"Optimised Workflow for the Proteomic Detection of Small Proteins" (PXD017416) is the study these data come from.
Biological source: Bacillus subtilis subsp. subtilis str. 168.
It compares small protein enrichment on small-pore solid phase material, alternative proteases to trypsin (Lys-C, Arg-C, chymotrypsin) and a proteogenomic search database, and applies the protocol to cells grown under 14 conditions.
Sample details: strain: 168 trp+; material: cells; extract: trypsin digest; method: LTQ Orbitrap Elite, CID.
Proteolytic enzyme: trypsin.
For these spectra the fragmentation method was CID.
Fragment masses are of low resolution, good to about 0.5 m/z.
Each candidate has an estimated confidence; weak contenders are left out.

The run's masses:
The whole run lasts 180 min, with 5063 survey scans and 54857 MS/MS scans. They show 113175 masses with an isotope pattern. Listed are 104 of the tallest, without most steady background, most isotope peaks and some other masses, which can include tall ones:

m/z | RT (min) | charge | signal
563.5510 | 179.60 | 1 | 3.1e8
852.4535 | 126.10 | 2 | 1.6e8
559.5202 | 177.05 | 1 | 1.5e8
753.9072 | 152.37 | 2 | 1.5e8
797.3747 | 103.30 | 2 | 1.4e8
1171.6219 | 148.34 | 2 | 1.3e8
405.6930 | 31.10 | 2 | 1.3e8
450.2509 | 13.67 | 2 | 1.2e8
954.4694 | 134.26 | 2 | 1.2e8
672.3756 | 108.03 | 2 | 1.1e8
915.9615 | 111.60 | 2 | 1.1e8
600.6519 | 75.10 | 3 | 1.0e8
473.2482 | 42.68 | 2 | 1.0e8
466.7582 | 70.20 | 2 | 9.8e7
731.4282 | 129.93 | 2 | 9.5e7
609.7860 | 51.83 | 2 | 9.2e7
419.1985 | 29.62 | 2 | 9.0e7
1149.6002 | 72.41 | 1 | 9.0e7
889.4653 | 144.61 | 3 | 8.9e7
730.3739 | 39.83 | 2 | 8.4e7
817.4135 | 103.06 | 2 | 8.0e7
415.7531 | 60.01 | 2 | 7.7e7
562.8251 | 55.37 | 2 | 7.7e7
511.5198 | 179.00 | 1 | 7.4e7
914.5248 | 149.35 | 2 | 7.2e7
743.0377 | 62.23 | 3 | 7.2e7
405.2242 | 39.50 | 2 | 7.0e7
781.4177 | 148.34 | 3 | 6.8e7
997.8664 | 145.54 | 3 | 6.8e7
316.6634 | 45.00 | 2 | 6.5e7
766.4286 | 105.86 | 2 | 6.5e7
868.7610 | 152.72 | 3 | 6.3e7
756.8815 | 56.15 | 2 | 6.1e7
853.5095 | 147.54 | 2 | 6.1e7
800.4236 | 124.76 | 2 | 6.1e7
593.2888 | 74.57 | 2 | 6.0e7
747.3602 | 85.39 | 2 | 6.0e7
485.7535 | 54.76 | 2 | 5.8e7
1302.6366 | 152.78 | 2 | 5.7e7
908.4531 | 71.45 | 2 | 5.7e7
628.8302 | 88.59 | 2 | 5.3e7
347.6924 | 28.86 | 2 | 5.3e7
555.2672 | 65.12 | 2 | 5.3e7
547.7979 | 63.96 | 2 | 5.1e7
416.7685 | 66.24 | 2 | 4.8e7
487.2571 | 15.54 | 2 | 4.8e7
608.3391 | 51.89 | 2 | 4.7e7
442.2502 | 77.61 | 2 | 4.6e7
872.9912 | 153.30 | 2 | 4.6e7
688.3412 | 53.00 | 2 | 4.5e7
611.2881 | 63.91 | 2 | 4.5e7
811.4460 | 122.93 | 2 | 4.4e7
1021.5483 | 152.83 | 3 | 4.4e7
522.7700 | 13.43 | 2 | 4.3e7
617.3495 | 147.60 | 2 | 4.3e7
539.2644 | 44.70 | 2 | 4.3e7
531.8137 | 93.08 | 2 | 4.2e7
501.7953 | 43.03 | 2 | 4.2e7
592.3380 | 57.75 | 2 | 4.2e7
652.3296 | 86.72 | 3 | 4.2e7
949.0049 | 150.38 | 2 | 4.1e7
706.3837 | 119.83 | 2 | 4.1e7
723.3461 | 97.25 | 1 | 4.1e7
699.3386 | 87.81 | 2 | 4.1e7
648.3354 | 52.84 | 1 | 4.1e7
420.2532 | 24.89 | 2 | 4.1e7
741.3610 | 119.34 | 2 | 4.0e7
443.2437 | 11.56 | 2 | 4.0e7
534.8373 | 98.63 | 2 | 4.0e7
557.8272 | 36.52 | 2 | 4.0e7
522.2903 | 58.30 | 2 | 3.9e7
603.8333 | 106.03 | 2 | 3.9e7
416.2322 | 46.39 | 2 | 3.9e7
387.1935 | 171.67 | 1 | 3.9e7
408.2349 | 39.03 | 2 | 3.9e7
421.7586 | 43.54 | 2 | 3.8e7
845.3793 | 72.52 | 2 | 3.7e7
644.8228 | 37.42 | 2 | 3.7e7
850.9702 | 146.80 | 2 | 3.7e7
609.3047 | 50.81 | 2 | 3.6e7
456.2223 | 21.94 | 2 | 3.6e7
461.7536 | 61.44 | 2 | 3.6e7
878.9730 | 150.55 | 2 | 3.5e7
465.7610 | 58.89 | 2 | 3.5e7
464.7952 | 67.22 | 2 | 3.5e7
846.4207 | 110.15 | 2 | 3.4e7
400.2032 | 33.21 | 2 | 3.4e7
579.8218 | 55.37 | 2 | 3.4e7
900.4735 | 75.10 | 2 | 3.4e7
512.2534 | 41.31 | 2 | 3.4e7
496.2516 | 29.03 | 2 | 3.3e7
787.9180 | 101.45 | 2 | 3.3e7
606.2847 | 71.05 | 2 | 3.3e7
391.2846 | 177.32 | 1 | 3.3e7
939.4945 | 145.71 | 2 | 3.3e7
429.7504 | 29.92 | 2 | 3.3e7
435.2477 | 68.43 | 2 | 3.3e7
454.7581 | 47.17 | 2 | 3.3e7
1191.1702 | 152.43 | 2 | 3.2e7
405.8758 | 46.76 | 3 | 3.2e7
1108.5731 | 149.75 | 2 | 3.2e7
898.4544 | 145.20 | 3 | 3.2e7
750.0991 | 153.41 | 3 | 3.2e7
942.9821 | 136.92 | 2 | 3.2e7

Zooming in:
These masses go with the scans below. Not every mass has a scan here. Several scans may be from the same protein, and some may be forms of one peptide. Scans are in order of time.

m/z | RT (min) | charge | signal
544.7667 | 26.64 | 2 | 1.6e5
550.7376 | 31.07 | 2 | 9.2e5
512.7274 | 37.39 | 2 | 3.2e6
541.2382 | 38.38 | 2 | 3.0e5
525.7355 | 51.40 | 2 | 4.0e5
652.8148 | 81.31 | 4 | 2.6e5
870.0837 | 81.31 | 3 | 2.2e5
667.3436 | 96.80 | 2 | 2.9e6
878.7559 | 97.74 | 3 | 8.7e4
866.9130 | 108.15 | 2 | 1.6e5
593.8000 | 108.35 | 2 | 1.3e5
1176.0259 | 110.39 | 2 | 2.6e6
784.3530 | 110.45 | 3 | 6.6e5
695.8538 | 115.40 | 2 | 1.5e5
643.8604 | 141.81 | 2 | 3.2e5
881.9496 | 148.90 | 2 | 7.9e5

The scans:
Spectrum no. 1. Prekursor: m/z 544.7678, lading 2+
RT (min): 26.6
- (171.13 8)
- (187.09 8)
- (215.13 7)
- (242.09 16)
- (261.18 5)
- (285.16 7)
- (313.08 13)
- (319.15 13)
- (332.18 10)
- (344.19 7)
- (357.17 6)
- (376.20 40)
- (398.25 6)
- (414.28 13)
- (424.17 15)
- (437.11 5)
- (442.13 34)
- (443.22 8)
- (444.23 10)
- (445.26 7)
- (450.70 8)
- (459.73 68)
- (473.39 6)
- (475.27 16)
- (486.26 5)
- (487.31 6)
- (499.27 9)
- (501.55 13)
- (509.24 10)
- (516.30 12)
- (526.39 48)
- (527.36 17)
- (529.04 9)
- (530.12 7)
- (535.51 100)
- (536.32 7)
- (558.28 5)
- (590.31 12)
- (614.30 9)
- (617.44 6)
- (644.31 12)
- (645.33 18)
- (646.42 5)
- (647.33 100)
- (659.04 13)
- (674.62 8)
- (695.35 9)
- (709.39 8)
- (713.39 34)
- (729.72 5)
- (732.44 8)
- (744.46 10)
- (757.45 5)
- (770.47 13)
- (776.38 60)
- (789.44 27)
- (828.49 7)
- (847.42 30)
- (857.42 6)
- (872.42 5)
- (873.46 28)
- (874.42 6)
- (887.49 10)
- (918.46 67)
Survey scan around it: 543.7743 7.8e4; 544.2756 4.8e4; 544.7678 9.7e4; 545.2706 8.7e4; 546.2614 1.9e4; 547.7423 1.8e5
Peaks accounted for: 319.15 y_3; 376.20 y_4; 475.27 y_5; 590.31 y_6; 647.33 y_7; 776.38 y_8; 847.42 y_9; 918.46 y_10; 459.73 y_10^2; 516.30 y_11^2; 171.13 b_2; 242.09 b_3; 313.08 b_4; 442.13 b_5; 499.27 b_6; 614.30 b_7; 713.39 b_8; 770.47 b_9; 857.42 b_10; 215.13 y_2-17; 695.35 b_8-18; 285.16 a_4; 414.28 a_5; 424.17 b_5-18 or y_9^2; 535.51 parent-18^2; 443.22 b_5 isotope
Best match: GIAAEGDVGSGR
Confidence in the match: 99%

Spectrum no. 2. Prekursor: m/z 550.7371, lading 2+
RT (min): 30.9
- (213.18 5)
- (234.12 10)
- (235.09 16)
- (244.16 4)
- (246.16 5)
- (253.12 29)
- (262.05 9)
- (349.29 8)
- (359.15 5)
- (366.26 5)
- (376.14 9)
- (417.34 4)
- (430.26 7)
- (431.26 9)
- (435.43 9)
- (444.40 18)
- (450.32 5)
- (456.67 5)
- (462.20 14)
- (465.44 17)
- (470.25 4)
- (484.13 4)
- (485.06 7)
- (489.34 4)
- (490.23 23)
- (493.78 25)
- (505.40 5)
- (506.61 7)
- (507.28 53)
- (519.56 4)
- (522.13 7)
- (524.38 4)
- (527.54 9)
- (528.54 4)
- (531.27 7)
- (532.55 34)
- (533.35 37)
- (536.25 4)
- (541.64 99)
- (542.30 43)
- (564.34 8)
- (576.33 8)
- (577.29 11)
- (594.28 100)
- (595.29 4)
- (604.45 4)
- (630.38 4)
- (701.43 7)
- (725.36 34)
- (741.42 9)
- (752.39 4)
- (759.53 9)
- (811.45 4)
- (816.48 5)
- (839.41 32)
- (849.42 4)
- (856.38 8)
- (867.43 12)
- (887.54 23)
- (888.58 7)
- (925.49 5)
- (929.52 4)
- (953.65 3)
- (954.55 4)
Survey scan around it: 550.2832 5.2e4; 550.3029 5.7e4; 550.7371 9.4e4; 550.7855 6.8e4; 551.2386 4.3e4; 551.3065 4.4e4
Peaks accounted for: 349.29 y_3; 450.32 y_4; 507.28 y_5; 594.28 y_6; 725.36 y_7; 839.41 y_8; 493.78 y_9^2; 262.05 b_3; 376.14 b_4; 752.39 b_8; 867.43 b_9; 244.16 b_3-18; 359.15 b_4-17; 849.42 b_9-18; 234.12 a_3 or y_2; 490.23 b_5-17 or y_5-17; 577.29 b_6-17 or y_6-17; 541.64 parent-18^2; 595.29 y_6 isotope
Best match: GGFNMSGTDSK
Confidence in the match: 99%

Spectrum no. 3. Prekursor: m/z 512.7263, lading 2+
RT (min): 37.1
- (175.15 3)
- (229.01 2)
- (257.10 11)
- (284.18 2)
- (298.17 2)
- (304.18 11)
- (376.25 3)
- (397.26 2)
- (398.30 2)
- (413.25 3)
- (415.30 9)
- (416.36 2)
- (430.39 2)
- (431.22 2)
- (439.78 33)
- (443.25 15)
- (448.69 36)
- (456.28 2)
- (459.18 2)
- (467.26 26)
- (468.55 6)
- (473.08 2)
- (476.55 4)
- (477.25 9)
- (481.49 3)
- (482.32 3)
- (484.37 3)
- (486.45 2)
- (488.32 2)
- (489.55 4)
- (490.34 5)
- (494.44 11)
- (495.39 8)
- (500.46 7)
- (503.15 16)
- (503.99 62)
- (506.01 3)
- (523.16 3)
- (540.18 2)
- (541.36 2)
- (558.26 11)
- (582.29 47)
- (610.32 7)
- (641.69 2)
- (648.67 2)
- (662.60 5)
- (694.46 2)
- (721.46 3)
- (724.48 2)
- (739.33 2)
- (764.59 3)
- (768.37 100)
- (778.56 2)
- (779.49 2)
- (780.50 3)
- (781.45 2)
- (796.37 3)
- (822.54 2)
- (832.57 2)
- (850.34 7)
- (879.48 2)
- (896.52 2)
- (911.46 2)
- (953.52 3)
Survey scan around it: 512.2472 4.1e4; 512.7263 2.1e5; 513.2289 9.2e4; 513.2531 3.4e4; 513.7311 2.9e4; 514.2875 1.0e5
Peaks accounted for: 175.15 y_1; 304.18 y_2; 467.26 y_3; 582.29 y_4; 768.37 y_5; 896.52 y_6; 448.69 y_6^2; 953.52 y_7; 477.25 y_7^2; 257.10 b_3; 443.25 b_4; 558.26 b_5; 721.46 b_6; 850.34 b_7; 879.48 y_6-17; 439.78 y_6-18^2; 541.36 b_5-17; 415.30 a_4; 503.99 parent-18^2
Best match: AGQWDYER
Confidence in the match: 99%

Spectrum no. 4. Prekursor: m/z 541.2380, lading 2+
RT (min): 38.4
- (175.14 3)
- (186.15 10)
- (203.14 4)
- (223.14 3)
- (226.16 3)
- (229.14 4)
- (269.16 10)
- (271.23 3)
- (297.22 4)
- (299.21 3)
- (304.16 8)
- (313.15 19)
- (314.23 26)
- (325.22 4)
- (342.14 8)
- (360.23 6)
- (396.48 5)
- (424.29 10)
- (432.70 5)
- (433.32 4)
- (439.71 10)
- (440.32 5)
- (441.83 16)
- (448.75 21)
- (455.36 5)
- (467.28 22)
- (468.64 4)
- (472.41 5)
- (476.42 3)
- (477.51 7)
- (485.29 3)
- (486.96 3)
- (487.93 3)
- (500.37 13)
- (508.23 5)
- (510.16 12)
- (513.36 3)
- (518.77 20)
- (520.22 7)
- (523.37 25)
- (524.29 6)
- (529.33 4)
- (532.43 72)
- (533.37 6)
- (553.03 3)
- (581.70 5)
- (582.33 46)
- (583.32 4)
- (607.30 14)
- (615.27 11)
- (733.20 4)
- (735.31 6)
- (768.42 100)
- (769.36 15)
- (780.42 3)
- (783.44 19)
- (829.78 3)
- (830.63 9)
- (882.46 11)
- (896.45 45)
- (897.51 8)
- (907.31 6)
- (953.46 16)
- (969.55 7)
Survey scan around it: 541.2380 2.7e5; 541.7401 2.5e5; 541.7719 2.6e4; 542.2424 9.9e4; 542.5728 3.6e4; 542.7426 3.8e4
Against scan 3, the neutral mass is about 57.02 Da heavier. Recurring here: scan 3's y_1, y_2, y_3, y_4, y_5, y_6, y_6^2 and y_7. Moved by the same mass: scan 3's b_3 to 314.23, b_4 to 500.37, b_5 to 615.27, b_7 to 907.31.
Peaks accounted for: 175.14 y_1; 304.16 y_2; 467.28 y_3; 582.33 y_4; 768.42 y_5; 896.45 y_6; 448.75 y_6^2; 953.46 y_7; 186.15 b_2; 314.23 b_3; 500.37 b_4; 615.27 b_5; 907.31 b_7; 439.71 y_6-18^2; 297.22 b_3-17; 532.43 parent-18^2; 583.32 y_4 isotope; 769.36 y_5 isotope; 897.51 y_6 isotope
Best match: [Carbamidomethyl]-AGQWDYER
Confidence in the match: 85%

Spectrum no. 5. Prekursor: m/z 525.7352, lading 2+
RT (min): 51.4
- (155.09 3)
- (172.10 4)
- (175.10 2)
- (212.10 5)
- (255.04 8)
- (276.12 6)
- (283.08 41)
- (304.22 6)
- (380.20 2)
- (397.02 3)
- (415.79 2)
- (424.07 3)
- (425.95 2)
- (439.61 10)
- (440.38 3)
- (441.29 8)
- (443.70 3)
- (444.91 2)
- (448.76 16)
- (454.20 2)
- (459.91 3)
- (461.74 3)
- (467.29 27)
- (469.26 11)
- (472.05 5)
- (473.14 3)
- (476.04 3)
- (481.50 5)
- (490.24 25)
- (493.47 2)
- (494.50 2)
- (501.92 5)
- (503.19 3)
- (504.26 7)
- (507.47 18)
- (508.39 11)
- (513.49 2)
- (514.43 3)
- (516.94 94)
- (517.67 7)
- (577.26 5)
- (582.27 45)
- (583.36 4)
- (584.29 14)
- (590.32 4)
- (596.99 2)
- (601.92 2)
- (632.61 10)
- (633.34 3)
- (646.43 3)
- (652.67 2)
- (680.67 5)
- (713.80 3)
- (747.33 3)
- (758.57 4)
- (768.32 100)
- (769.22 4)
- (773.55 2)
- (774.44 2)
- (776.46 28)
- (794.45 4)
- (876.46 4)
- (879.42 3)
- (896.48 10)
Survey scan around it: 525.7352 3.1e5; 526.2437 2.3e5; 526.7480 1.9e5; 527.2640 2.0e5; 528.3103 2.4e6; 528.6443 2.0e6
Against scan 3, the neutral mass is about 26.02 Da heavier. The peaks in common include that scan's y_1, y_2, y_3, y_4, y_5, y_6 and y_6^2. Moved by the same mass: scan 3's b_3 to 283.08, b_4 to 469.26, b_5 to 584.29, b_6 to 747.33, b_7 to 876.46.
Peaks accounted for: 175.10 y_1; 304.22 y_2; 467.29 y_3; 582.27 y_4; 768.32 y_5; 896.48 y_6; 448.76 y_6^2; 155.09 b_2; 283.08 b_3; 469.26 b_4; 584.29 b_5; 747.33 b_6; 876.46 b_7; 879.42 y_6-17; 441.29 a_4; 516.94 parent-18^2; 583.36 y_4 isotope; 769.22 y_5 isotope
Best match: [Delta:H(2)C(2)]-AGQWDYER
Confidence in the match: 85%

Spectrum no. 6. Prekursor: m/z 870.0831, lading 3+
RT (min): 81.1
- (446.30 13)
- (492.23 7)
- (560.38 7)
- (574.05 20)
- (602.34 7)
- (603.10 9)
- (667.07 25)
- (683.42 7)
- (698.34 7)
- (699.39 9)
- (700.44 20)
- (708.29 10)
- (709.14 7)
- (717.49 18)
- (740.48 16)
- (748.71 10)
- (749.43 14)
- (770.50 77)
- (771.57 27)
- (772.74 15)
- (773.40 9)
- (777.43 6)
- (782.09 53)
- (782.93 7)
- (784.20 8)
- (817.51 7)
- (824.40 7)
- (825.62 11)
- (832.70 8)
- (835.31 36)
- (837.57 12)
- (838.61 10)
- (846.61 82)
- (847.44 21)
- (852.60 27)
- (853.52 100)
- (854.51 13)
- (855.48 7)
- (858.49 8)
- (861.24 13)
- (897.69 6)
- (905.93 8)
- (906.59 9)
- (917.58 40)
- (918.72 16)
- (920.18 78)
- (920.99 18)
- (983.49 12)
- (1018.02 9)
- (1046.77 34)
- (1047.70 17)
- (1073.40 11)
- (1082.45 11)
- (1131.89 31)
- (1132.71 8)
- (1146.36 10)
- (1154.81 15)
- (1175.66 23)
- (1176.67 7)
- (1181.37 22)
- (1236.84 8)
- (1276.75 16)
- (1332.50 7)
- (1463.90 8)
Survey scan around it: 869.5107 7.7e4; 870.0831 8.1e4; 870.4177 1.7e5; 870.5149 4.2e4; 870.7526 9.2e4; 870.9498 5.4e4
Peaks accounted for: 446.30 y_4; 770.50 y_7; 917.58 y_8; 1046.77 y_9; 1175.66 y_10; 1276.75 y_11; 683.42 y_18^3; 1154.81 y_20^2; 824.40 y_21^3; 698.34 b_5; 983.49 b_8; 492.23 b_8^2; 574.05 b_9^2; 602.34 b_10^2; 1332.50 b_11; 667.07 b_11^2; 717.49 b_12^2; 782.09 b_13^2; 846.61 b_14^2; 920.18 b_15^2; 1018.02 b_17^2; 1082.45 b_18^2; 1131.89 b_19^2; 1181.37 b_20^2; 708.29 b_12-18^2; 837.57 b_14-18^2; 771.57 y_7 isotope; 918.72 y_8 isotope; 1047.70 y_9 isotope; 1176.67 y_10 isotope
Best match: HYYPHGVEYGETEEFPVQVVTK
Confidence in the match: 99%

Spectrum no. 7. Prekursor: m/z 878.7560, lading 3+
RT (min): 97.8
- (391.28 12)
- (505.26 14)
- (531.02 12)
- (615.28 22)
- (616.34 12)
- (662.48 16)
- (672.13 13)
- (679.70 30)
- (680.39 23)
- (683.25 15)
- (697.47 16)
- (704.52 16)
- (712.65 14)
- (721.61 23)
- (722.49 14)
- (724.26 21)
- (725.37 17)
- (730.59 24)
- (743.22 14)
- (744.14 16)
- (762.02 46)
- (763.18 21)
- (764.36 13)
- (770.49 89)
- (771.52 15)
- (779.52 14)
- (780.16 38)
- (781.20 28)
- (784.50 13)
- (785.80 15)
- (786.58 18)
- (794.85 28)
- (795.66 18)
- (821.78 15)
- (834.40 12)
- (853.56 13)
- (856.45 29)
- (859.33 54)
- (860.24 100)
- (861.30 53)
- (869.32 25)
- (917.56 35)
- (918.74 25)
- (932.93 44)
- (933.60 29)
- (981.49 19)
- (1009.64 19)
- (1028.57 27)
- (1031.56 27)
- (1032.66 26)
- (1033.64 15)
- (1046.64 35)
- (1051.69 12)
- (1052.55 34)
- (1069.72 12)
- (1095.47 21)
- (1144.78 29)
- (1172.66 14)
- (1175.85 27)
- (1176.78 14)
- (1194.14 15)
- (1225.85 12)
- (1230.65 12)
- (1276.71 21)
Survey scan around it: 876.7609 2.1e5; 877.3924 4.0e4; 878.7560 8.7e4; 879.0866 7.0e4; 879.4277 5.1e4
Relative to scan 6, the neutral mass is about 26.02 Da heavier. Shared peaks include scan 6's y_7, y_8, y_9 and y_11. Moved by the same mass, divided by the ion's charge: that scan's b_5 to 724.26, b_8^2 to 505.26, b_10^2 to 615.28, b_13^2 to 794.85, b_14^2 to 859.33.
Peaks accounted for: 770.49 y_7; 917.56 y_8; 1046.64 y_9; 1276.71 y_11; 724.26 b_5; 391.28 b_6^2; 505.26 b_8^2; 1172.66 b_9; 615.28 b_10^2; 794.85 b_13^2; 859.33 b_14^2; 932.93 b_15^2; 1095.47 b_18^2; 1144.78 b_19^2; 1194.14 b_20^2; 1028.57 y_9-18; 730.59 b_12^2 or b_18^3; 981.49 b_16^2 or a_8; 771.52 y_7 isotope; 918.74 y_8 isotope
Best match: [Delta:H(2)C(2)]-HYYPHGVEYGETEEFPVQVVTK
Confidence in the match: 80%

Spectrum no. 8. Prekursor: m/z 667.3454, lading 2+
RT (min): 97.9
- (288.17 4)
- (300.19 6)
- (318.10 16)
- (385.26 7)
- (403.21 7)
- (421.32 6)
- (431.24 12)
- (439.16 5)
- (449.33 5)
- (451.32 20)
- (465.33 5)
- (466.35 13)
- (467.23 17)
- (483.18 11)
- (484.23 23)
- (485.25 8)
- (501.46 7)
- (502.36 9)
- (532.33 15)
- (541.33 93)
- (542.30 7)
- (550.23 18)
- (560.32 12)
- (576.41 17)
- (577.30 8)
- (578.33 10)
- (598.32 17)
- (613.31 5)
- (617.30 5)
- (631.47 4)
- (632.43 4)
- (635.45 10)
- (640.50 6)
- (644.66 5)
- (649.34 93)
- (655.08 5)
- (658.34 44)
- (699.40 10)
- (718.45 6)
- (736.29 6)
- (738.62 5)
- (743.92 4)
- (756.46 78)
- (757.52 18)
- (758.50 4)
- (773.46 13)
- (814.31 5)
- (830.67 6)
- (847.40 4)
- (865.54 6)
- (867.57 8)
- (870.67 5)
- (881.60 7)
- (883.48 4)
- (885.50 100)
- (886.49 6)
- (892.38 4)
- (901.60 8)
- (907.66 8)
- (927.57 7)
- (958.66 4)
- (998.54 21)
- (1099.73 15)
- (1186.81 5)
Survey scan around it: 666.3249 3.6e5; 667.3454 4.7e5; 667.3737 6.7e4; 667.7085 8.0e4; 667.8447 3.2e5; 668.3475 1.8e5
Peaks accounted for: 288.17 y_2; 451.32 y_3; 598.32 y_4; 699.40 y_5; 756.46 y_6; 885.50 y_7; 998.54 y_8; 1099.73 y_9; 1186.81 y_10; 449.33 b_4; 578.33 b_5; 635.45 b_6; 736.29 b_7; 883.48 b_8; 867.57 y_7-18; 541.33 y_9-18^2; 318.10 b_3-18; 431.24 b_4-18; 560.32 b_5-18; 617.30 b_6-18; 718.45 b_7-18; 865.54 b_8-18; 421.32 a_4; 658.34 parent-18^2; 757.52 y_6 isotope; 886.49 y_7 isotope
Best match: FSTIEGTFYLR
Confidence in the match: 99%

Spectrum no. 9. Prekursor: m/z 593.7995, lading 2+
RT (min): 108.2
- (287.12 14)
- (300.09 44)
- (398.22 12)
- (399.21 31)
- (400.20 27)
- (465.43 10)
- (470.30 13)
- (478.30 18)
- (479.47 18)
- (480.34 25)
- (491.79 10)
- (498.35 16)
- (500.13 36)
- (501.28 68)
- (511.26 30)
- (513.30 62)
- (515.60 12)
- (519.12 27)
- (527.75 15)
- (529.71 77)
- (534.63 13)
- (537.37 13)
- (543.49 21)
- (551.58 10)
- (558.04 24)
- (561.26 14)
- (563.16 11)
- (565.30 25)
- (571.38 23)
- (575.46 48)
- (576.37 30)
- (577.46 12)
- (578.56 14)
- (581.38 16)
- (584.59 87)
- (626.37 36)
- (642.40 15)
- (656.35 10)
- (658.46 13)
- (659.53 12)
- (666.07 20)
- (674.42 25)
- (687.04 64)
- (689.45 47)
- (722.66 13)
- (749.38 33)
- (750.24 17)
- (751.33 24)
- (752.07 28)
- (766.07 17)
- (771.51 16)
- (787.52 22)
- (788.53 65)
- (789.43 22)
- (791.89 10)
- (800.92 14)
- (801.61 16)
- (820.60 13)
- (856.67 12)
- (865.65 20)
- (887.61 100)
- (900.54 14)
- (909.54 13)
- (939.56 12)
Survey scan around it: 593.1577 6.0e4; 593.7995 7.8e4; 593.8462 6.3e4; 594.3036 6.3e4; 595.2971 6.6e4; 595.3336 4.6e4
Peaks accounted for: 287.12 y_2; 513.30 y_4; 626.37 y_5; 501.28 y_8^2; 529.71 y_9^2; 398.22 b_5; 561.26 b_6; 674.42 b_7; 787.52 b_8; 900.54 b_9; 656.35 b_7-18; 584.59 parent-18^2
Best match: AGGPDYLILHM
Confidence in the match: 99%

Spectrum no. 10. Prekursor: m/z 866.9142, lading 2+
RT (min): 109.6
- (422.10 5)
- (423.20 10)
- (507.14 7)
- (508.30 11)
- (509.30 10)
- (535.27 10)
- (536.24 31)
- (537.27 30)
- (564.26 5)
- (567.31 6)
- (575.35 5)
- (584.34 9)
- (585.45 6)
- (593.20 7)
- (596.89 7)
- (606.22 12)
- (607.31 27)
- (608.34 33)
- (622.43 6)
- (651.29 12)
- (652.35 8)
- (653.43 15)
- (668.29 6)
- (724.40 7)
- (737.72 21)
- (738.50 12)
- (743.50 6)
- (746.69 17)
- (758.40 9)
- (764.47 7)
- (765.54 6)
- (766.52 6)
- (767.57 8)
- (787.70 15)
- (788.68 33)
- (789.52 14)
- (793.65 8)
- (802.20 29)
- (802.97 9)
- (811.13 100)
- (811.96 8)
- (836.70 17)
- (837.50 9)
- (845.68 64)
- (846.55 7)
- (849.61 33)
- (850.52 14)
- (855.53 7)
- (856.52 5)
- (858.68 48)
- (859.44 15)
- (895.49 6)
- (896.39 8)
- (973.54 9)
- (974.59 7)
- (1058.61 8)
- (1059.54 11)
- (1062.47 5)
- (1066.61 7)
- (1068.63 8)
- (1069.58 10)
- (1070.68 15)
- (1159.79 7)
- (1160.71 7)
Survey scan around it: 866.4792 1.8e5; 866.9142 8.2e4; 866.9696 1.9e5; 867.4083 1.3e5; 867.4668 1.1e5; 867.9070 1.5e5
Peaks accounted for: no ion series assigned
Best match: no reliable match

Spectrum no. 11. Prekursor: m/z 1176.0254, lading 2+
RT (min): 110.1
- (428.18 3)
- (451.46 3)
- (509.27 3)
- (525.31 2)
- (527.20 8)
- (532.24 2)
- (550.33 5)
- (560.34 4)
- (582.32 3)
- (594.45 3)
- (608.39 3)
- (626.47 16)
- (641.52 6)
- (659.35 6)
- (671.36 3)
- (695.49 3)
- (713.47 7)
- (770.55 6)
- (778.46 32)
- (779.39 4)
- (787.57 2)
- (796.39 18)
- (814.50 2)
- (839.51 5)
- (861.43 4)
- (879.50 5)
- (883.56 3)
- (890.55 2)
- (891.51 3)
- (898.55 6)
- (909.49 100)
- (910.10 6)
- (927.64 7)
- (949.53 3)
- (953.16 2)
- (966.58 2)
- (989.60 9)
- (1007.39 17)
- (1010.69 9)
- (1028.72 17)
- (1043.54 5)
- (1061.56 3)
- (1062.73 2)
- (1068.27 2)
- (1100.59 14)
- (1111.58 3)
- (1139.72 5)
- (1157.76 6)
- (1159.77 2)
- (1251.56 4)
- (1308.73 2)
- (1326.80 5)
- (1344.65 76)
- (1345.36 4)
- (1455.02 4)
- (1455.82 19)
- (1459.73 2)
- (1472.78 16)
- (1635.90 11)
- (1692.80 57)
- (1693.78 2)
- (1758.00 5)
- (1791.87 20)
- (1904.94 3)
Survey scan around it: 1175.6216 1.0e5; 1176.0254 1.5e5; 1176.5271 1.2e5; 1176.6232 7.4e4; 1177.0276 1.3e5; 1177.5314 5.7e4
Peaks accounted for: 594.45 y_6; 839.51 y_8; 1043.54 y_10; 1100.59 y_11; 1344.65 y_13; 1472.78 y_14; 1635.90 y_15; 1692.80 y_16; 1791.87 y_17; 1904.94 y_18; 953.16 y_18^2; 560.34 b_6; 659.35 b_7; 879.50 b_9; 1007.39 b_10; 1251.56 b_12; 1308.73 b_13; 1758.00 b_17; 1455.82 y_14-17; 641.52 b_7-18; 861.43 b_9-18; 989.60 b_10-18; 532.24 a_6; 1693.78 y_16 isotope
Best match: GC[Carbamidomethyl]TGAIVGYQPFGGFNMSGTDSK
Confidence in the match: 90%

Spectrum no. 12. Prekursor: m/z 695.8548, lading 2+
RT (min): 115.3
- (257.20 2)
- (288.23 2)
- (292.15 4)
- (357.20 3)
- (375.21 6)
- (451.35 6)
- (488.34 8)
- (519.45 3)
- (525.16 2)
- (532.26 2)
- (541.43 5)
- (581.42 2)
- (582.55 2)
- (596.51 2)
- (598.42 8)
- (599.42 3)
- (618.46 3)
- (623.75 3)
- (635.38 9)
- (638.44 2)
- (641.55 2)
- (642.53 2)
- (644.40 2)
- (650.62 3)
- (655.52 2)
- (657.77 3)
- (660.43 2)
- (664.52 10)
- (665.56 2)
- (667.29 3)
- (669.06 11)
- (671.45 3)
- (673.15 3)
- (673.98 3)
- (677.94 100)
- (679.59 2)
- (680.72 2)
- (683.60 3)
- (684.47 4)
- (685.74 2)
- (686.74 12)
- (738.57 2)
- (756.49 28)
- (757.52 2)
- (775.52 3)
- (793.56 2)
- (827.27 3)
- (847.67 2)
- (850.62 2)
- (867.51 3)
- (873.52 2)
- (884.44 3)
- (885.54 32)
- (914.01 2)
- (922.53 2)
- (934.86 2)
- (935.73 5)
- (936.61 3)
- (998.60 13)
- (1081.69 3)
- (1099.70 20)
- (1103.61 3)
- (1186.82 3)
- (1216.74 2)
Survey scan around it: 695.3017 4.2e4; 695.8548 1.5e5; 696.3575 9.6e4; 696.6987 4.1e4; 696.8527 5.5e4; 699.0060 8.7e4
Compared with scan 8, the neutral mass is about 57.02 Da heavier. The peaks in common include that scan's y_2, y_3, y_4, y_6, y_7, y_8, y_9 and y_10. Shifted by that mass: that scan's b_5 to 635.38, b_7 to 793.56.
Peaks accounted for: 288.23 y_2; 451.35 y_3; 598.42 y_4; 756.49 y_6; 885.54 y_7; 998.60 y_8; 1099.70 y_9; 1186.82 y_10; 292.15 b_2; 635.38 b_5; 793.56 b_7; 1103.61 b_9; 1216.74 b_10; 581.42 y_4-17; 738.57 y_6-18; 867.51 y_7-18; 1081.69 y_9-18; 375.21 b_3-18; 488.34 b_4-18; 775.52 b_7-18; 922.53 b_8-18; 686.74 parent-18^2; 599.42 y_4 isotope; 757.52 y_6 isotope
Best match: [Carbamidomethyl]-FSTIEGTFYLR
Confidence in the match: 85%

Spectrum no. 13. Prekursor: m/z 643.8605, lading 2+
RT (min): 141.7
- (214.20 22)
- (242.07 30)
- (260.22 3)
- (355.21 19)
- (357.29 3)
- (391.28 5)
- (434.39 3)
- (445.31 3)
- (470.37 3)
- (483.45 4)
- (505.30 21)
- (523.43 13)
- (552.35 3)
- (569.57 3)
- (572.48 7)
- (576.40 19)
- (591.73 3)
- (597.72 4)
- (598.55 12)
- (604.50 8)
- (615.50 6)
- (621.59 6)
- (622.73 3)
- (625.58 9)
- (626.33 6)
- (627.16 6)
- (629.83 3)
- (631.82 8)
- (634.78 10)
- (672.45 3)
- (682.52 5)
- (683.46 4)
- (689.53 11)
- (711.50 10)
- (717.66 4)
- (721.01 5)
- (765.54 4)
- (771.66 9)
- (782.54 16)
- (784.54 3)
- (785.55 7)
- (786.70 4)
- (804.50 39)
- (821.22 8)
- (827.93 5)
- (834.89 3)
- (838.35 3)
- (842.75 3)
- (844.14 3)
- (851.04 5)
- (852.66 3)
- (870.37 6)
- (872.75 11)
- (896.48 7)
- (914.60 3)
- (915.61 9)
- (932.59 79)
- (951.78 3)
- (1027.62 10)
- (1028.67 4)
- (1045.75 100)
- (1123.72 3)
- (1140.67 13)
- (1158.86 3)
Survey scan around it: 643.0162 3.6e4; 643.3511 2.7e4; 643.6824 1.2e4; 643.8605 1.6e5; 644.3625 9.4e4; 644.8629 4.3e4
Peaks accounted for: 260.22 y_2; 391.28 y_3; 505.30 y_4; 576.40 y_5; 689.53 y_6; 804.50 y_7; 932.59 y_8; 1045.75 y_9; 523.43 y_9^2; 1158.86 y_10; 355.21 b_3; 483.45 b_4; 598.55 b_5; 711.50 b_6; 782.54 b_7; 896.48 b_8; 1027.62 b_9; 1140.67 b_10; 672.45 y_6-17; 914.60 y_8-18; 915.61 y_8-17; 765.54 b_7-17; 1123.72 b_10-17; 214.20 a_2; 634.78 parent-18^2
Best match: [Carbamidomethyl]-ALIQDIANMLK
Confidence in the match: 85%

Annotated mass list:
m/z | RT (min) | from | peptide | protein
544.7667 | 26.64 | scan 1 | GIAAEGDVGSGR | ylbA
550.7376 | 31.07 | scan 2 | GGFNMSGTDSK | rocA
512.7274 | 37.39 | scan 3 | AGQWDYER | ylbA
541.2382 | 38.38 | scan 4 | [Carbamidomethyl]-AGQWDYER | ylbA
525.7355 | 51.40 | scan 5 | [Delta:H(2)C(2)]-AGQWDYER | ylbA
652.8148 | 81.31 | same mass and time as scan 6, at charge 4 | HYYPHGVEYGETEEFPVQVVTK | ylbA
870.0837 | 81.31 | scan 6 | HYYPHGVEYGETEEFPVQVVTK | ylbA
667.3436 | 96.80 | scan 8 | FSTIEGTFYLR | ylbA
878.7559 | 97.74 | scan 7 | [Delta:H(2)C(2)]-HYYPHGVEYGETEEFPVQVVTK (uncertain) | ylbA, if the peptide is right
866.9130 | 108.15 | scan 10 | not assigned | -
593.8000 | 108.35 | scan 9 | AGGPDYLILHM | rocA
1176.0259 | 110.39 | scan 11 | GC[Carbamidomethyl]TGAIVGYQPFGGFNMSGTDSK | rocA
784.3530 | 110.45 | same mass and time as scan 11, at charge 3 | GC[Carbamidomethyl]TGAIVGYQPFGGFNMSGTDSK | rocA
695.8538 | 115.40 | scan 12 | [Carbamidomethyl]-FSTIEGTFYLR | ylbA
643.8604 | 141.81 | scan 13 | [Carbamidomethyl]-ALIQDIANMLK | ylbA
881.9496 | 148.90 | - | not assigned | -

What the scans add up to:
- Scans 1, 3, 4, 5, 6, 8, 12 and 13: 5 peptides of Uncharacterized protein YlbA (ylbA, O34743). These scans cover residues 31-38, 45-55, 58-69, 82-103 and 106-116 of its 120 residues. Scan 7 may belong here too.
- Scans 2, 9 and 11: 3 peptides of 1-pyrroline-5-carboxylate dehydrogenase (rocA, P39634). These scans cover residues 473-506 of its 515 residues.